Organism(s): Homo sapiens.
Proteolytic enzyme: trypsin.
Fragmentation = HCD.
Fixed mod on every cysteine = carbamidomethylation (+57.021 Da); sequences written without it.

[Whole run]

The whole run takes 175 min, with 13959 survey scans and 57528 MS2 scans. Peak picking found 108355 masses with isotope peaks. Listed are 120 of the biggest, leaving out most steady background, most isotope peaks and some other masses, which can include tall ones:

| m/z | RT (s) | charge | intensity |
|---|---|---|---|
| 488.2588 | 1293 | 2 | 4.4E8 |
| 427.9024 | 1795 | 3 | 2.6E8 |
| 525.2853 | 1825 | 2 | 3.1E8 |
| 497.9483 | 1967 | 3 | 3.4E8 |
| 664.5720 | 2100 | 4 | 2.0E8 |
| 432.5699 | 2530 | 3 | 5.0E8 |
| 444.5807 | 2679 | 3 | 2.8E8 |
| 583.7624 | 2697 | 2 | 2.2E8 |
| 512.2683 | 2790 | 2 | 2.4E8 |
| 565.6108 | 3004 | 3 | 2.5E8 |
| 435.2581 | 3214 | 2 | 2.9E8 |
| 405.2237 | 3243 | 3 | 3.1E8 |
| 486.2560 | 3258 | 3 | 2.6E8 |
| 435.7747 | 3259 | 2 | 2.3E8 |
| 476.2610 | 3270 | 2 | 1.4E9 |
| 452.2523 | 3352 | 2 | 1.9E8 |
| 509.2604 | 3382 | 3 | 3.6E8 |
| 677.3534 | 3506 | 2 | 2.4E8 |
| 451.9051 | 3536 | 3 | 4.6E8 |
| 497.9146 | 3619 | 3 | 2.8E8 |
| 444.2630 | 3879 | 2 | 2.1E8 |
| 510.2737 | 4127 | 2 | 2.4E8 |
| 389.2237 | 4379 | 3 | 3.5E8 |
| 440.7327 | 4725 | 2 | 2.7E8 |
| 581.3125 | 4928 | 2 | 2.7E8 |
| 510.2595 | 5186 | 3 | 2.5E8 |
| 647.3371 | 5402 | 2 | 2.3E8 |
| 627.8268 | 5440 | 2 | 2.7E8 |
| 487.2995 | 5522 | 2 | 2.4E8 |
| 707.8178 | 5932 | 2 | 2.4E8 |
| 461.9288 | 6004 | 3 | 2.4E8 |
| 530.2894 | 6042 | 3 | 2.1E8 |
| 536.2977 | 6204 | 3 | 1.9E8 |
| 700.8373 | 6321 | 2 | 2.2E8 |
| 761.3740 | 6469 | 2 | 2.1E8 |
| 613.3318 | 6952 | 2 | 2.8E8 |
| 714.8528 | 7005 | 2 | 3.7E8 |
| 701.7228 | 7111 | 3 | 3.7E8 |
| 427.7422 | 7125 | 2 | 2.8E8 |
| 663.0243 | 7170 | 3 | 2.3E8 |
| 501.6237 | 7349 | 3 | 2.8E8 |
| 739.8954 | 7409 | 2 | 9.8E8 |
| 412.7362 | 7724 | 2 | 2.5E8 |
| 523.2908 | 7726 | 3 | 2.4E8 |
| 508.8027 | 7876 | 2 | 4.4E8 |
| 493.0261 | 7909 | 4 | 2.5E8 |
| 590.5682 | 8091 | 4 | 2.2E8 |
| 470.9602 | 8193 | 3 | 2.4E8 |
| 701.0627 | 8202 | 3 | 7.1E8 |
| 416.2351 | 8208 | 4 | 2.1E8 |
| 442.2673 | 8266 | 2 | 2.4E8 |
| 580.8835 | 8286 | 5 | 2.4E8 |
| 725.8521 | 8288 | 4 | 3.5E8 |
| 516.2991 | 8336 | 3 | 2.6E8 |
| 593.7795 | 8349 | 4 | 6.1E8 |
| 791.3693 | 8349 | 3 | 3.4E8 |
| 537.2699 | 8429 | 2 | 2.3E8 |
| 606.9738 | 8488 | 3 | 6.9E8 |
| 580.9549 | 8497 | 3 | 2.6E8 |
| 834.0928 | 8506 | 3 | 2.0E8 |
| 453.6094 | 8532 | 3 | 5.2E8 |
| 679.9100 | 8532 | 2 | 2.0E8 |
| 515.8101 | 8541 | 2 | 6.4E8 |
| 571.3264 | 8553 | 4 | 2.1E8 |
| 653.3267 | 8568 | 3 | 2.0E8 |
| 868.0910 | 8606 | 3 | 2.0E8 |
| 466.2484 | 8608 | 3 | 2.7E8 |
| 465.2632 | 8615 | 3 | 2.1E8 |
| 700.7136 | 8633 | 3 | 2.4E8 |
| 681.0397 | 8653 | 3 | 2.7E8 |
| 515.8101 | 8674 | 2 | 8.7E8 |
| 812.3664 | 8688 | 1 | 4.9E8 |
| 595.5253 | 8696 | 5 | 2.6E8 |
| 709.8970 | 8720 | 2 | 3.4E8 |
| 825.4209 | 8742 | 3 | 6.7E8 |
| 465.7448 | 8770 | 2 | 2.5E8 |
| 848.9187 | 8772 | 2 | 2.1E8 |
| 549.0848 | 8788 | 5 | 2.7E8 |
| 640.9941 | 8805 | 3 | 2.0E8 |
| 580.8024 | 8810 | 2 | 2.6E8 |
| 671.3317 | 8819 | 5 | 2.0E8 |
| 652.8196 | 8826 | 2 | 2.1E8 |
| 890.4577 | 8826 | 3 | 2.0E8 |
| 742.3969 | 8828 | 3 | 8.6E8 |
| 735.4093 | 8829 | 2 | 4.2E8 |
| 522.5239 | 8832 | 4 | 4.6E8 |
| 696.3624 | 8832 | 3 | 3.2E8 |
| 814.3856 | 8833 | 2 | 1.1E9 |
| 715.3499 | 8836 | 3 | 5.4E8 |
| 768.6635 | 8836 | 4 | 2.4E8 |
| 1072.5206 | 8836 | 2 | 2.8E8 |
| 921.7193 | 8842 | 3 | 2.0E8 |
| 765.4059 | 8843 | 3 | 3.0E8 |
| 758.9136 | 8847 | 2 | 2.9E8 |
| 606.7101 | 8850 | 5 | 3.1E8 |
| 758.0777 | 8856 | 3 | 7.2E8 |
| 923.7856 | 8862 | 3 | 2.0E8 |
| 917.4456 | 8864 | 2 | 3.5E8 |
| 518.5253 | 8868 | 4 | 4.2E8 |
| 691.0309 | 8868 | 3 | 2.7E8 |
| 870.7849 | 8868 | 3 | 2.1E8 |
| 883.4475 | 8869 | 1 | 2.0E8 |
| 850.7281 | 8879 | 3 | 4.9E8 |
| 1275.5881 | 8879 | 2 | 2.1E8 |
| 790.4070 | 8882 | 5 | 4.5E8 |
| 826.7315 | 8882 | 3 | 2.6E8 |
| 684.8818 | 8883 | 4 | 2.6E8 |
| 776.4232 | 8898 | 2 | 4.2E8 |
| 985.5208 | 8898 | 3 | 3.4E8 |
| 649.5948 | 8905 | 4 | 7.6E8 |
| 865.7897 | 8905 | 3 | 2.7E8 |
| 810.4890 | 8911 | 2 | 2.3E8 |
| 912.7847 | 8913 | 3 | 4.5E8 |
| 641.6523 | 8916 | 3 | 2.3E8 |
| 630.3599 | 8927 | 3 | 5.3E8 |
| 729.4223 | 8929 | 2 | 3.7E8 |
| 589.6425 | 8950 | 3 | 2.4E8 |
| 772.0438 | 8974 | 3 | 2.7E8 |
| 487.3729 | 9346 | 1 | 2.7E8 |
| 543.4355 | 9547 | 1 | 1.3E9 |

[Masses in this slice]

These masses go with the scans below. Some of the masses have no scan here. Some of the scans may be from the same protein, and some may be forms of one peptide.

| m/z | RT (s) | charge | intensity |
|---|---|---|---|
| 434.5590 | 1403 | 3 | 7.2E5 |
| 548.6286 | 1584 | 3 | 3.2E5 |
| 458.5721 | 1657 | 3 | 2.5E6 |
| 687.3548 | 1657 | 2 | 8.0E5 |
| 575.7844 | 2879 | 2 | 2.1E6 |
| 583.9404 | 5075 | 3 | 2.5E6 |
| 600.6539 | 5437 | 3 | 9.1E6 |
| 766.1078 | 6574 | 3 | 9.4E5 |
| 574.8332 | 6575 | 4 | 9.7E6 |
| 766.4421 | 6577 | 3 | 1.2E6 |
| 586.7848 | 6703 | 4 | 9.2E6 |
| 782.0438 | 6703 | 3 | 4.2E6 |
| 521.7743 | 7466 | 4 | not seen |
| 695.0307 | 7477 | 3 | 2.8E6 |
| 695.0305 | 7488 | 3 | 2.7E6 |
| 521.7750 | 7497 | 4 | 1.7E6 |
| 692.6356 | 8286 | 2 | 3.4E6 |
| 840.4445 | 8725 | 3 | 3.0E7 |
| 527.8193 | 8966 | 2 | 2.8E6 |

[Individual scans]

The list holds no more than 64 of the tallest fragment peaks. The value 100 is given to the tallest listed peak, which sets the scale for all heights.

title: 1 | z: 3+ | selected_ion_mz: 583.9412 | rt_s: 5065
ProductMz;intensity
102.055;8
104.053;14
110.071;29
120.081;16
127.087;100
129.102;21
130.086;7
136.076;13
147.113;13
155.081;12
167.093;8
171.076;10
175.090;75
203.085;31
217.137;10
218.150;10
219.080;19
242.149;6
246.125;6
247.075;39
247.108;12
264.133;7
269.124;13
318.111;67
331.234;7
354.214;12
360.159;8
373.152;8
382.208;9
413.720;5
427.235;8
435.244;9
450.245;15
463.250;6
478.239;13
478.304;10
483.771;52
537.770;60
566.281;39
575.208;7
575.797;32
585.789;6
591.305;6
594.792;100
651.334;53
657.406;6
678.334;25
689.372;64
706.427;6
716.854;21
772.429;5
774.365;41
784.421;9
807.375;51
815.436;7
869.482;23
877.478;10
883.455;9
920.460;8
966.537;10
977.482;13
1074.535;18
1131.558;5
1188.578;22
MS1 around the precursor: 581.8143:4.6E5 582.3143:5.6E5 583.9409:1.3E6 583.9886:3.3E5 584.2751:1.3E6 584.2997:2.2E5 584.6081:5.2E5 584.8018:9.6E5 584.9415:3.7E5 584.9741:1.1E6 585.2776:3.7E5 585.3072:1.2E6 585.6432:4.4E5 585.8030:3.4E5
Leading candidate: AMDMLGGPGIESQCRK
Estimated probability: 0.99
From: Hydroxysteroid dehydrogenase-like protein 2 (HSDL2, Q6YN16)
What each peak is:
ion	m/z
immonium E	102.055
immonium M	104.053
internal GP-CO	127.087
y1-H2O	129.102
y1-NH3	130.086
y1	147.113
internal GP	155.081
a2	175.090
b2	203.085
internal MD-CO	219.080
internal MD	247.075
internal GGPG	269.124
b3	318.111
internal DML	360.159
y13^3	478.239
y9^2	537.770
y10^2	566.281
y11-H2O^2	585.789
y4	591.305
y11^2	594.792
y12^2	651.334
y5	678.334
y13^2	716.854
y14^2	774.365
y6	807.375
y7	920.460
y8	977.482
y9	1074.535
y10	1131.558
y11	1188.578

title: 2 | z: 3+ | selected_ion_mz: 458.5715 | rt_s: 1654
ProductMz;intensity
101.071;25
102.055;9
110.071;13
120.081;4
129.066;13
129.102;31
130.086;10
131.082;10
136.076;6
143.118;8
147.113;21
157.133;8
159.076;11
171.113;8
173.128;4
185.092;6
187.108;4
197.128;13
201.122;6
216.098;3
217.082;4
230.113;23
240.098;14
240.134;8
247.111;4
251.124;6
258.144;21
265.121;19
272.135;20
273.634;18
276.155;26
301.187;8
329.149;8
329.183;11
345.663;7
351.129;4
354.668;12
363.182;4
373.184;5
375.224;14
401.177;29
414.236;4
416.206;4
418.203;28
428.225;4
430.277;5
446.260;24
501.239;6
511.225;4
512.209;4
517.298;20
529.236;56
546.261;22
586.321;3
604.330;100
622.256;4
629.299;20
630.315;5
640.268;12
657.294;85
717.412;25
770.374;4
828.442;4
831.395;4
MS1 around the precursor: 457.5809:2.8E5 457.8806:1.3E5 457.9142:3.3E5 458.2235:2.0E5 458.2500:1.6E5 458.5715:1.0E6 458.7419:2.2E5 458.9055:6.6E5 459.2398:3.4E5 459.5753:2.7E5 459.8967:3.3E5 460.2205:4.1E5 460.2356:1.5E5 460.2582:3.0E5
Leading candidate: RDEQQISAAVEK
Estimated probability: 0.99
From: Hydroxysteroid dehydrogenase-like protein 2 (HSDL2, Q6YN16)
What each peak is:
ion	m/z
immonium Q	101.071
immonium E	102.055
y1-H2O	129.102
y1-NH3	130.086
internal SA-CO	131.082
internal AV-CO	143.118
y1	147.113
internal SA	159.076
internal AV	171.113
internal IS-CO	173.128
internal IS	201.122
internal SAA	230.113
y2-H2O	258.144
b4^2	265.121
b2	272.135
y2	276.155
b5^2	329.149
internal QIS	329.183
a3	373.184
y3	375.224
b3	401.177
y8-H2O^2	414.236
y4	446.260
a4	501.239
b4-H2O	511.225
b4-NH3	512.209
y5	517.298
b4	529.236
y6-H2O	586.321
y6	604.330
a5	629.299
b5-NH3	640.268
b5	657.294
y7	717.412
b6	770.374
y8-NH3	828.442

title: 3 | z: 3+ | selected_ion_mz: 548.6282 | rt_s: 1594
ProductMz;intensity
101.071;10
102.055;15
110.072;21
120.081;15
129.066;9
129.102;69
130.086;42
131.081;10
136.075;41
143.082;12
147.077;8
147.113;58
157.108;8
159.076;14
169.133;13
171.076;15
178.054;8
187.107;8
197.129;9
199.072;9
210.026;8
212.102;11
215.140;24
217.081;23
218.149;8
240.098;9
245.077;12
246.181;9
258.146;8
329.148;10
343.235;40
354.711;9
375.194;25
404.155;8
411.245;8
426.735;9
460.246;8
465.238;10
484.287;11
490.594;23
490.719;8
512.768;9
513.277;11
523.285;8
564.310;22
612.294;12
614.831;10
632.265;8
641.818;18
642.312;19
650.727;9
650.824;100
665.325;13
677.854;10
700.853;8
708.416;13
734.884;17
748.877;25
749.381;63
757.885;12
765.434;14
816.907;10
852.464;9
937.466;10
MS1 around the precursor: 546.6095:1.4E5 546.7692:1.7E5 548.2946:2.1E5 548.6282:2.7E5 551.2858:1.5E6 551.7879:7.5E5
Leading candidate: unidentified

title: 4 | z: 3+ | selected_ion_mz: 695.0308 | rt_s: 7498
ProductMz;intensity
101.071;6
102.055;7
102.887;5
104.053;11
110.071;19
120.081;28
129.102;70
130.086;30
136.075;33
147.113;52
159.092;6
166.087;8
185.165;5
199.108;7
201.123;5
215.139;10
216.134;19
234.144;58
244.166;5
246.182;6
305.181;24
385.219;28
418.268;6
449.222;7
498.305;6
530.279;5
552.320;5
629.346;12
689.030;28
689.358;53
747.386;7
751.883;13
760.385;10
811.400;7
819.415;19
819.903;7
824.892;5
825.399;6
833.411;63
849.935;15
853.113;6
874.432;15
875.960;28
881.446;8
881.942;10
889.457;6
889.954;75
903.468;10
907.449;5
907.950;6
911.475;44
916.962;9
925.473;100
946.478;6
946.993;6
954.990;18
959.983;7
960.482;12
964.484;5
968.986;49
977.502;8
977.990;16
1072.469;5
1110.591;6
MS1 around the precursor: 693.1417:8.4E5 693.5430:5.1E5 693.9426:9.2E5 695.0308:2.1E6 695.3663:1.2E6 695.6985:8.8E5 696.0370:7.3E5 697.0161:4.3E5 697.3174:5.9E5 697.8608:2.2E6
Leading candidate: RLDLMMNVNTRGTYLASK
Estimated probability: 0.99
From: Hydroxysteroid dehydrogenase-like protein 2 (HSDL2, Q6YN16)
What each peak is:
ion	m/z
immonium M	104.053
y1-H2O	129.102
y1-NH3	130.086
immonium Y	136.075
y1	147.113
y4-NH3^2	201.123
y2-H2O	216.134
y2	234.144
y3	305.181
b3	385.219
y4	418.268
b4	498.305
b5	629.346
p-H2O^3	689.030
p-NH3^3	689.358
b13^2	751.883
b6	760.385
b14-NH3^2	824.892
b14-NH3^2 M+1	825.399
b14^2	833.411
y15^2	849.935
b7	874.432
b15-NH3^2	881.446
b15-NH3^2 M+1	881.942
b15^2	889.954
y16^2	907.449
y16^2 M+1	907.950
b16-NH3^2	916.962
b16^2	925.473
y17-H2O^2	954.990
b17-H2O^2	959.983
b17-NH3^2	960.482
b17^2	968.986
y10	1110.591

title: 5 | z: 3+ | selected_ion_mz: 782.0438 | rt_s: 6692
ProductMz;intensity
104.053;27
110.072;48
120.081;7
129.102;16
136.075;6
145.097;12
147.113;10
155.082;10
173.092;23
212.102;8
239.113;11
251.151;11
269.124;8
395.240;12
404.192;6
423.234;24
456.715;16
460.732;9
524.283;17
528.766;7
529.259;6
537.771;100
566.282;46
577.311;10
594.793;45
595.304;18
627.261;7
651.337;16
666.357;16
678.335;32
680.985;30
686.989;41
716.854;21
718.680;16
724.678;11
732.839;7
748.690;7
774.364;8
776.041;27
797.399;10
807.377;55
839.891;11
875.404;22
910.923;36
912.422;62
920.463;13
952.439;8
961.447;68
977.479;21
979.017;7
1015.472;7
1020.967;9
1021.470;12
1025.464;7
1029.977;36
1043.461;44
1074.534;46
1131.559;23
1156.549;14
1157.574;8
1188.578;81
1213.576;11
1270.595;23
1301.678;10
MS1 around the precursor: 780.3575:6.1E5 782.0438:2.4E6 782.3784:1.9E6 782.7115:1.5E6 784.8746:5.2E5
Relative to scan 1, this peptide measures about 594.31 Da heavier. The peaks in common include that scan's y9^2, y10, y10^2, y11, y11^2, y12^2, y13^2 and y14^2. Shifted by that mass: that scan's b2 to 797.399 (b8 here), b3 to 912.422 (b9 here).
Leading candidate: TAIHTAAMDMLGGPGIESQCRK
Estimated probability: 0.99
From: Hydroxysteroid dehydrogenase-like protein 2 (HSDL2, Q6YN16)
What each peak is:
ion	m/z
immonium M	104.053
immonium H	110.072
y1-H2O	129.102
a2	145.097
y1	147.113
b2-H2O	155.082
b2	173.092
internal GGP	212.102
internal HT	239.113
internal IH	251.151
internal GGPG	269.124
a4	395.240
y6^2	404.192
b4	423.234
b9^2	456.715
y7^2	460.732
b5	524.283
y9-H2O^2	528.766
y9-NH3^2	529.259
y9^2	537.771
y10^2	566.282
b6-H2O	577.311
y11^2	594.793
y12^2	651.337
b7	666.357
y5	678.335
y19^3	686.989
y13^2	716.854
y20^3	724.678
y14^2	774.364
p-H2O^3	776.041
b8	797.399
y6	807.377
y15^2	839.891
y16^2	875.404
y17^2	910.923
b9	912.422
y7	920.463
y18-H2O^2	952.439
y18^2	961.447
y8	977.479
a10	1015.472
y19-H2O^2	1020.967
b20^2	1021.470
b10-H2O	1025.464
y19^2	1029.977
b10	1043.461
y9	1074.534
y10	1131.559
b11	1156.549
y11	1188.578
b12	1213.576
b13	1270.595

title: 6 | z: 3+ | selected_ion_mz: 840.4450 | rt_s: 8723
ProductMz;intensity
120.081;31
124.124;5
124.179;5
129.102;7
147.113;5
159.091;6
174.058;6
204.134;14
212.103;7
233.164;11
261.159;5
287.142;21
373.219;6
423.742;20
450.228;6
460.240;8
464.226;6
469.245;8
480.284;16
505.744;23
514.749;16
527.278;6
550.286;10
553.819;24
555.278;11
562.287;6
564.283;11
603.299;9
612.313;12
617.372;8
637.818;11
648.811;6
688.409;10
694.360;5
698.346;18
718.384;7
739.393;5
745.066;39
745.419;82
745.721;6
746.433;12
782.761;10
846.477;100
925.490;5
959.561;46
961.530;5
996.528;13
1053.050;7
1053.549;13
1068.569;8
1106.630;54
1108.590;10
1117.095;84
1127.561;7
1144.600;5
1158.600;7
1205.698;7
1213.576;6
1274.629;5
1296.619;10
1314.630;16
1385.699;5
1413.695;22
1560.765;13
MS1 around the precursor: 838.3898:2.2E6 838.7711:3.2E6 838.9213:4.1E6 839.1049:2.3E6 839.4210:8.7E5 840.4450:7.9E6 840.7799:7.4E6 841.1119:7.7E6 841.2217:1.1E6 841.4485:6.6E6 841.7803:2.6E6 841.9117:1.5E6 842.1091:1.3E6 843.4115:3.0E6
Leading candidate: (ac)-MLPNTGRLAGCTVFITGASRGIGK
Estimated probability: 0.99
From: Hydroxysteroid dehydrogenase-like protein 2 (HSDL2, Q6YN16)
What each peak is:
ion	m/z
immonium F	120.081
y1-H2O	129.102
y1	147.113
b1	174.058
y2	204.134
internal PN	212.103
internal FI-CO	233.164
internal FI	261.159
b2	287.142
y8^2	373.219
y9^2	423.742
y10^2	480.284
b10^2	527.278
y11^2	553.819
y6	617.372
b12-H2O^2	648.811
y7	688.409
b13-H2O^2	698.346
y22^3	745.066
y23^3	782.761
y9	846.477
b8	925.490
y10	959.561
b9	996.528
b10	1053.549
y21^2	1068.569
y11	1106.630
y22-NH3^2	1108.590
y22^2	1117.095
b22^2	1158.600
y12	1205.698
b11	1213.576
b12-H2O	1296.619
b12	1314.630
a13	1385.699
b13	1413.695
b14	1560.765

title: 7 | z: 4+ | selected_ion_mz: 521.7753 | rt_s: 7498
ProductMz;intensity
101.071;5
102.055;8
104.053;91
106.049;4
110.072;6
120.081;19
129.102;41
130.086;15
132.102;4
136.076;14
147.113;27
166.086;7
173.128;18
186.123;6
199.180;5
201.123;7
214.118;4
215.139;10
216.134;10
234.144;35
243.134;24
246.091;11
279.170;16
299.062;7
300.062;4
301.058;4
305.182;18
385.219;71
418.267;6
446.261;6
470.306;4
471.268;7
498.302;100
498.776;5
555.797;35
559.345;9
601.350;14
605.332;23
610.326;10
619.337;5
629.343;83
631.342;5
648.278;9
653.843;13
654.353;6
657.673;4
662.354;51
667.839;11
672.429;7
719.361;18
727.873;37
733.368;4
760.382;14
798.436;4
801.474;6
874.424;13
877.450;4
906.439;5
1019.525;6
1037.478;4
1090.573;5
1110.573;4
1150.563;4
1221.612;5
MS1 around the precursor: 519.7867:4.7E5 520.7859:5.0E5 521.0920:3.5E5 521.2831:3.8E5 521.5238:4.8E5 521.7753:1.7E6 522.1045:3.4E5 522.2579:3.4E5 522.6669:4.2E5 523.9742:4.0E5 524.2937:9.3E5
Leading candidate: RLDLMMNVNTRGTYLASK with an M+1 precursor
Estimated probability: 0.99
From: Hydroxysteroid dehydrogenase-like protein 2 (HSDL2, Q6YN16)
What each peak is:
ion	m/z
immonium M	104.053
y1-H2O	129.102
y1-NH3	130.086
immonium Y	136.076
y1	147.113
internal NV-CO	186.123
y4-NH3^2	201.123
internal NV	214.118
y2-H2O	216.134
y2	234.144
internal MN	246.091
y3	305.182
b3	385.219
y4	418.267
a4	470.306
internal VNTR	471.268
b4	498.302
y9^2	498.776
y10^2	555.797
a5	601.350
y11^2	605.332
b5	629.343
y12-NH3^2	653.843
y12^2	662.354
y13-NH3^2	719.361
y13^2	727.873
b6	760.382
b7	874.424

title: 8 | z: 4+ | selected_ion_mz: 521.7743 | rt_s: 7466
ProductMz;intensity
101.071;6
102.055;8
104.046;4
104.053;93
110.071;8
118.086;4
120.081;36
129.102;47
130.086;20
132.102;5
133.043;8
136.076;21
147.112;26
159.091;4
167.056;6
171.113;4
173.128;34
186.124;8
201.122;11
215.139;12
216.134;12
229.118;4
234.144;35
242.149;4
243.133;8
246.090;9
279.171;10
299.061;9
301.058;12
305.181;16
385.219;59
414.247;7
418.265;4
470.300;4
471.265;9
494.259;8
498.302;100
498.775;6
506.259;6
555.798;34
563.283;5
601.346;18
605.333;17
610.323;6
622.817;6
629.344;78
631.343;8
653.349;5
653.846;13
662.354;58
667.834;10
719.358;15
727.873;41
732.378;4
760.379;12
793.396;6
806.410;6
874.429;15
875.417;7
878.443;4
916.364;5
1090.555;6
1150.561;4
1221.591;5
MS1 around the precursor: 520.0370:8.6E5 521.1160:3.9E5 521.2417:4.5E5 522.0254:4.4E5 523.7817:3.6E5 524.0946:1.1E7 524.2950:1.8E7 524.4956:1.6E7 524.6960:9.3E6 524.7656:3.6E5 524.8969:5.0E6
Leading candidate: RLDLMMNVNTRGTYLASK with an M+1 precursor
Estimated probability: 0.99
From: Hydroxysteroid dehydrogenase-like protein 2 (HSDL2, Q6YN16)
What each peak is:
ion	m/z
immonium M	104.053
y1-H2O	129.102
y1-NH3	130.086
immonium Y	136.076
y1	147.112
y4-NH3^2	201.122
y2-H2O	216.134
internal LD	229.118
y2	234.144
internal MN	246.090
y3	305.181
b3	385.219
y4	418.265
internal VNTR	471.265
b4	498.302
y9^2	498.775
y10^2	555.798
a5	601.346
y11^2	605.333
b5	629.344
y12-H2O^2	653.349
y12-NH3^2	653.846
y12^2	662.354
y13-NH3^2	719.358
y13^2	727.873
b6	760.379
y14^2	793.396
b7	874.429

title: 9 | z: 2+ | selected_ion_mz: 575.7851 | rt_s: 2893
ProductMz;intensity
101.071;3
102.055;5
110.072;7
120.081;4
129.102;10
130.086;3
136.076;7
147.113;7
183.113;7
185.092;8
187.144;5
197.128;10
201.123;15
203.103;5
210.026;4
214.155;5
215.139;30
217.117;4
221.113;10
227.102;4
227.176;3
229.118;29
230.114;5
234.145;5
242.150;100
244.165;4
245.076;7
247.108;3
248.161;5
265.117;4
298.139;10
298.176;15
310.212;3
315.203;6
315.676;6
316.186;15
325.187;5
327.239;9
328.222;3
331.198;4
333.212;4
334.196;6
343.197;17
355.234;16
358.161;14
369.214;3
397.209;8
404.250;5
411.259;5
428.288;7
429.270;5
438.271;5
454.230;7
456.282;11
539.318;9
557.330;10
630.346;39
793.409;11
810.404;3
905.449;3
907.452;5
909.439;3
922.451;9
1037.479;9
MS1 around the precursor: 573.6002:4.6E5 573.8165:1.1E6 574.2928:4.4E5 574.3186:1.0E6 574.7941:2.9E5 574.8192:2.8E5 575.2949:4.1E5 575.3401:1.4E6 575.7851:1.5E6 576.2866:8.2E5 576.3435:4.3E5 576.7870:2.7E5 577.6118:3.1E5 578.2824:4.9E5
Leading candidate: LDEYPEAVSK
Estimated probability: 0.99
From: Hydroxysteroid dehydrogenase-like protein 2 (HSDL2, Q6YN16)
What each peak is:
ion	m/z
immonium E	102.055
y1-H2O	129.102
y1-NH3	130.086
immonium Y	136.076
y1	147.113
a2	201.123
y2-NH3	217.117
b2	229.118
y2	234.145
internal PEA	298.139
y3-H2O	315.203
y6^2	315.676
y3-NH3	316.186
y3	333.212
b3	358.161
y7^2	397.209
y4	404.250
y6	630.346
y7	793.409
y8	922.451
y9	1037.479

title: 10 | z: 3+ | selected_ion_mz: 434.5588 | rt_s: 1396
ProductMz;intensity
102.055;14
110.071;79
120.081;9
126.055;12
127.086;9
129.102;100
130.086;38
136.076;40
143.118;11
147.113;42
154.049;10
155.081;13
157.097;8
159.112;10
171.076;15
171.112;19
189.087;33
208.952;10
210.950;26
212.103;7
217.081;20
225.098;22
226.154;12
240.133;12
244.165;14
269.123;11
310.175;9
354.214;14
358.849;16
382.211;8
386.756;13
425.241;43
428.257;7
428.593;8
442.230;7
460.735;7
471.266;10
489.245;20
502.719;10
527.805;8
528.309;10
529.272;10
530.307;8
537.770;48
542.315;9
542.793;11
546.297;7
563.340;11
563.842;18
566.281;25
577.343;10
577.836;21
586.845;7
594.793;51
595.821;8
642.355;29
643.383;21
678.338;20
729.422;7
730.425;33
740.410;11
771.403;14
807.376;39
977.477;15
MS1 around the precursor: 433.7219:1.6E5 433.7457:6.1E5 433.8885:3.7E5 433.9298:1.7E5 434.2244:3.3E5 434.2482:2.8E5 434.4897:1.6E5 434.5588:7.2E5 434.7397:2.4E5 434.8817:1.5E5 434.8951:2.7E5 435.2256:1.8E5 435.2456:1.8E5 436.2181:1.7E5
Against scan 1, the neutral mass is about 448.15 Da lighter. Shared peaks include scan 1's y1, y5, y6, y8, y9^2, y10^2 and y11^2.
Leading candidate: LGGPGIESQCRK
Estimated probability: 0.99
From: Hydroxysteroid dehydrogenase-like protein 2 (HSDL2, Q6YN16)
What each peak is:
ion	m/z
immonium E	102.055
y1-H2O	129.102
y1-NH3	130.086
a2	143.118
y1	147.113
b2	171.112
internal GGP	212.103
internal GGPG	269.123
a5	354.214
y9^3	358.849
b5	382.211
y7^2	460.735
y8^2	489.245
y9^2	537.770
y10^2	566.281
y11^2	594.793
y5	678.338
y6	807.376
y8	977.477

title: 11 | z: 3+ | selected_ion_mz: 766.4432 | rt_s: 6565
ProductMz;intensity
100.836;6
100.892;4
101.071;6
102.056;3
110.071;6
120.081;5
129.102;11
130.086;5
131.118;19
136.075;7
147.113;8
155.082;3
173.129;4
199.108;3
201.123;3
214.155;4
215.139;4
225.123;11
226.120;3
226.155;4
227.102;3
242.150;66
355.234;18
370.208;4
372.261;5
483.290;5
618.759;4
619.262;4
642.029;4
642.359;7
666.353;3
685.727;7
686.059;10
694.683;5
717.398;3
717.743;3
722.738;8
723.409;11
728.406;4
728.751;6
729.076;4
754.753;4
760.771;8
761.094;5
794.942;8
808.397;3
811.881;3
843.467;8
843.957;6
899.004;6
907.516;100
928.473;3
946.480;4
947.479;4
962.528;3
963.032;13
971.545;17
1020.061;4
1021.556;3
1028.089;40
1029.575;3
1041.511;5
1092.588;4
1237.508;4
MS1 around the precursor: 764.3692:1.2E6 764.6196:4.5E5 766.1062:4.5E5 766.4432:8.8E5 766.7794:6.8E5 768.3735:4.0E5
Leading candidate: LQLQPKPRSGAVEETFRIVK with an M+1 precursor
Estimated probability: 0.90
From: Hydroxysteroid dehydrogenase-like protein 2 (HSDL2, Q6YN16)
What each peak is:
ion	m/z
immonium Q	101.071
immonium E	102.056
immonium F	120.081
y1-H2O	129.102
y1-NH3	130.086
y1	147.113
a2	214.155
b2-NH3	225.123
internal QP	226.120
internal PK	226.155
b2	242.150
b3	355.234
internal QLQ	370.208
b4	483.290
y18^3	685.727
y18^3 M+1	686.059
y14^2	794.942
y16-NH3^2	899.004
y16^2	907.516
y17-NH3^2	963.032
y17^2	971.545
y18^2	1028.089

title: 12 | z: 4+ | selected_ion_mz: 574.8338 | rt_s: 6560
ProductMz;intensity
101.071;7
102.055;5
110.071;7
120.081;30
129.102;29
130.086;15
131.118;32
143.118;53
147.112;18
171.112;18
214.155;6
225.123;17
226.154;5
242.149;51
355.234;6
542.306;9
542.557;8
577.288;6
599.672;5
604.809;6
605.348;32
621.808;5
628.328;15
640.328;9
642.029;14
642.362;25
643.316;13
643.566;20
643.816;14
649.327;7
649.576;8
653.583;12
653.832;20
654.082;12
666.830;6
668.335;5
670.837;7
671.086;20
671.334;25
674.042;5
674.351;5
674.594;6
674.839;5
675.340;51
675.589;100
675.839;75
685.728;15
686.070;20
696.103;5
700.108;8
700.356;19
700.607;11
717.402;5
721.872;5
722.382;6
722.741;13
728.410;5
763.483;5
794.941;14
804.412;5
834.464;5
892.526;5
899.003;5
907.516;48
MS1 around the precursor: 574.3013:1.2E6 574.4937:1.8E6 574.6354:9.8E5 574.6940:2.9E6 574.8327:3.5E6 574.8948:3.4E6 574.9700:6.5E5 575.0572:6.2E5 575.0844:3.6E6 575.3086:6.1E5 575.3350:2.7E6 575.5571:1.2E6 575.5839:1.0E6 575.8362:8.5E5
Leading candidate: LQLQPKPRSGAVEETFRIVK
Estimated probability: 0.90
From: Hydroxysteroid dehydrogenase-like protein 2 (HSDL2, Q6YN16)
What each peak is:
ion	m/z
immonium Q	101.071
immonium E	102.055
immonium F	120.081
y1-H2O	129.102
y1-NH3	130.086
y1	147.112
a2	214.155
b2-NH3	225.123
b2	242.149
b3	355.234
y16^3	605.348
y18^3	685.728
b19^3	717.402
y19^3	728.410
y6	763.483
y14^2	794.941
y7	892.526
y16-NH3^2	899.003
y16^2	907.516

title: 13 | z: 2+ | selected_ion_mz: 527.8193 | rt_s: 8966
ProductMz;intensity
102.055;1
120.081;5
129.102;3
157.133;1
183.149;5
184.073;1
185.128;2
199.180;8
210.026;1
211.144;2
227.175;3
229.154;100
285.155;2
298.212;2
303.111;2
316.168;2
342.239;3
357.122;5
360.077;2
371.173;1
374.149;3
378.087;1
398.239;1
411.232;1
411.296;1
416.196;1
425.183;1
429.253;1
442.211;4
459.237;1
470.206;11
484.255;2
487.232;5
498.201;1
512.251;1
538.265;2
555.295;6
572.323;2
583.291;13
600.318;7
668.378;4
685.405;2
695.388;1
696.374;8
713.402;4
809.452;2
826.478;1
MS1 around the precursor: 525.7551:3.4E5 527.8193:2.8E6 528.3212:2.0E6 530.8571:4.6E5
Leading candidate: LIGNMALLPI
Estimated probability: 0.99
From: Actin-related protein 2/3 complex subunit 3 (ARPC3, O15145)
What each peak is:
ion	m/z
internal AL-CO	157.133
internal AL	185.128
a2	199.180
y2-H2O	211.144
b2	227.175
y2	229.154
internal IGN	285.155
internal ALL	298.212
internal GNM	303.111
internal MAL	316.168
y3	342.239
internal GNMA	374.149
b4	398.239
internal IGNM	416.196
internal MALL	429.253
b5-NH3	512.251
a6	572.323
b6-NH3	583.291
b6	600.318
a7	685.405
b7-H2O	695.388
b7-NH3	696.374
b7	713.402
b8-NH3	809.452
b8	826.478

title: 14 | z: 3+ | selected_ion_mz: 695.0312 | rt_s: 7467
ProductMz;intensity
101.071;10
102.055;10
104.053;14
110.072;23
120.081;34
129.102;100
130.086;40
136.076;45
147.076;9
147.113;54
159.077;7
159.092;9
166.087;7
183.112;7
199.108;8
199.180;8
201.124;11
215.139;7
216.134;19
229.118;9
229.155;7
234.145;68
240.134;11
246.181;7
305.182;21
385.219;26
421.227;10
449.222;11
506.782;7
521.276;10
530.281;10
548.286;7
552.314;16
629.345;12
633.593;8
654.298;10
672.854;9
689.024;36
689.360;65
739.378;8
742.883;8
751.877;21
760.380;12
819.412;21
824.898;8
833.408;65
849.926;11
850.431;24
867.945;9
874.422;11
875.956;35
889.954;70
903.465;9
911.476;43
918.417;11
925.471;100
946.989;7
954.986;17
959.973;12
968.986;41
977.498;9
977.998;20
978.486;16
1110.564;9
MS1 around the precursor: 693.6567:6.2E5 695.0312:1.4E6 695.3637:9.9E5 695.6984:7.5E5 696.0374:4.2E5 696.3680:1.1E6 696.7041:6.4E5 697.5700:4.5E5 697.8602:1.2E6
The same precursor as scan 4. The peaks in common include that scan's b14^2, b15^2, b16^2, b17^2, y1, y2, y3 and y15^2.
Leading candidate: RLDLMMNVNTRGTYLASK
Estimated probability: 0.99
From: Hydroxysteroid dehydrogenase-like protein 2 (HSDL2, Q6YN16)
What each peak is:
ion	m/z
immonium M	104.053
y1-H2O	129.102
y1-NH3	130.086
immonium Y	136.076
y1	147.113
internal GT	159.077
y4-NH3^2	201.124
y2-H2O	216.134
internal LD	229.118
y2	234.145
y3	305.182
b3	385.219
b5	629.345
b11^2	672.854
p-H2O^3	689.024
p-NH3^3	689.360
b13-H2O^2	742.883
b13^2	751.877
b6	760.380
b14-NH3^2	824.898
b14^2	833.408
y15^2	849.926
b7	874.422
b15^2	889.954
b16^2	925.471
y17-H2O^2	954.986
b17-H2O^2	959.973
b17^2	968.986

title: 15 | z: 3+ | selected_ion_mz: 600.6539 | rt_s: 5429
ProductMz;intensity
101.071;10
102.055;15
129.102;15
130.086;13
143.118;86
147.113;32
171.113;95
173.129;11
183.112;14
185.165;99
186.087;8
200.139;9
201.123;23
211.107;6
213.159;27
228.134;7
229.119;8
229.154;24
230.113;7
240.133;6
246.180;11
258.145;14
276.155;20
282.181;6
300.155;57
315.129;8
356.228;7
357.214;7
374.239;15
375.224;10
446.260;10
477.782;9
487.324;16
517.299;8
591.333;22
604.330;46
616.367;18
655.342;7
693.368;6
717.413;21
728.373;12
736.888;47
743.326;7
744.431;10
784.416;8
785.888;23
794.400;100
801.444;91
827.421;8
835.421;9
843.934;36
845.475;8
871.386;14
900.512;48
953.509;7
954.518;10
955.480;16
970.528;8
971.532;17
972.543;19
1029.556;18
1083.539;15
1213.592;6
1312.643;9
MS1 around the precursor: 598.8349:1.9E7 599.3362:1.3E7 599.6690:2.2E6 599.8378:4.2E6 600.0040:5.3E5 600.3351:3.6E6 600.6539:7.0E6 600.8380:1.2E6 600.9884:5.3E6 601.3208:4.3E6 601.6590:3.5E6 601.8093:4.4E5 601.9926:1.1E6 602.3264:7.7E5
Against scan 2, this peptide measures about 426.25 Da heavier. Recurring here: scan 2's y1, y2, y3, y4, y5, y6 and y7. Moved by the same mass: that scan's b3 to 827.421 (b7 here), b4 to 955.480 (b8 here), b5 to 1083.539 (b9 here).
Leading candidate: IVDVRDEQQISAAVEK
Estimated probability: 0.99
From: Hydroxysteroid dehydrogenase-like protein 2 (HSDL2, Q6YN16)
What each peak is:
ion	m/z
immonium Q	101.071
immonium E	102.055
y1-H2O	129.102
y1-NH3	130.086
internal AV-CO	143.118
y1	147.113
internal AV	171.113
internal IS-CO	173.129
internal IS-H2O	183.112
a2	185.165
internal IS	201.123
internal VE-H2O	211.107
b2	213.159
internal VE	229.119
internal SAA	230.113
y2-H2O	258.145
y2	276.155
internal AVE	300.155
y3-H2O	357.214
y3	375.224
y4	446.260
y5	517.299
y6	604.330
y7	717.413
y13-NH3^2	728.373
y13^2	736.888
y14-NH3^2	785.888
y14^2	794.400
b7	827.421
y15-NH3^2	835.421
y15^2	843.934
y8	845.475
b8	955.480
b9	1083.539

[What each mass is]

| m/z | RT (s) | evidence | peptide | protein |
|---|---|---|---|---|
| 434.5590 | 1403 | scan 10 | LGGPGIESQCRK | HSDL2 |
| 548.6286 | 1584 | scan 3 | unknown | - |
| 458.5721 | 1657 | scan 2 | RDEQQISAAVEK | HSDL2 |
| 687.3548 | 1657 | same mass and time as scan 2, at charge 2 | RDEQQISAAVEK | HSDL2 |
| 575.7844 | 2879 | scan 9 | LDEYPEAVSK | HSDL2 |
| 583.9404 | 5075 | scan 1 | AMDMLGGPGIESQCRK | HSDL2 |
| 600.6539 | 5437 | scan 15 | IVDVRDEQQISAAVEK | HSDL2 |
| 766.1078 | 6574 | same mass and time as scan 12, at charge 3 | LQLQPKPRSGAVEETFRIVK | HSDL2 |
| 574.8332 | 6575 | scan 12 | LQLQPKPRSGAVEETFRIVK | HSDL2 |
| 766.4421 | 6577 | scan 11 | LQLQPKPRSGAVEETFRIVK with an M+1 precursor | HSDL2 |
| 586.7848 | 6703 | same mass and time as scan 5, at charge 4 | TAIHTAAMDMLGGPGIESQCRK | HSDL2 |
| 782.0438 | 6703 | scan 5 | TAIHTAAMDMLGGPGIESQCRK | HSDL2 |
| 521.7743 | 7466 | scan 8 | RLDLMMNVNTRGTYLASK with an M+1 precursor | HSDL2 |
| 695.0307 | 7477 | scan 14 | RLDLMMNVNTRGTYLASK | HSDL2 |
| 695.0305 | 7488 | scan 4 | RLDLMMNVNTRGTYLASK | HSDL2 |
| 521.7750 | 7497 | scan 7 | RLDLMMNVNTRGTYLASK with an M+1 precursor | HSDL2 |
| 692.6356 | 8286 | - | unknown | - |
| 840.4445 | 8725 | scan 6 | (ac)-MLPNTGRLAGCTVFITGASRGIGK | HSDL2 |
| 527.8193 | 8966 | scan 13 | LIGNMALLPI | ARPC3 |

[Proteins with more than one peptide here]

- Scans 1, 2, 4, 5, 6, 7, 8, 9, 10, 11, 12, 14 and 15: 9 peptides of Hydroxysteroid dehydrogenase-like protein 2 (HSDL2, Q6YN16). These scans cover residues 1-24, 72-87, 117-134, 199-220, 274-283 and 299-318 of its 418 residues.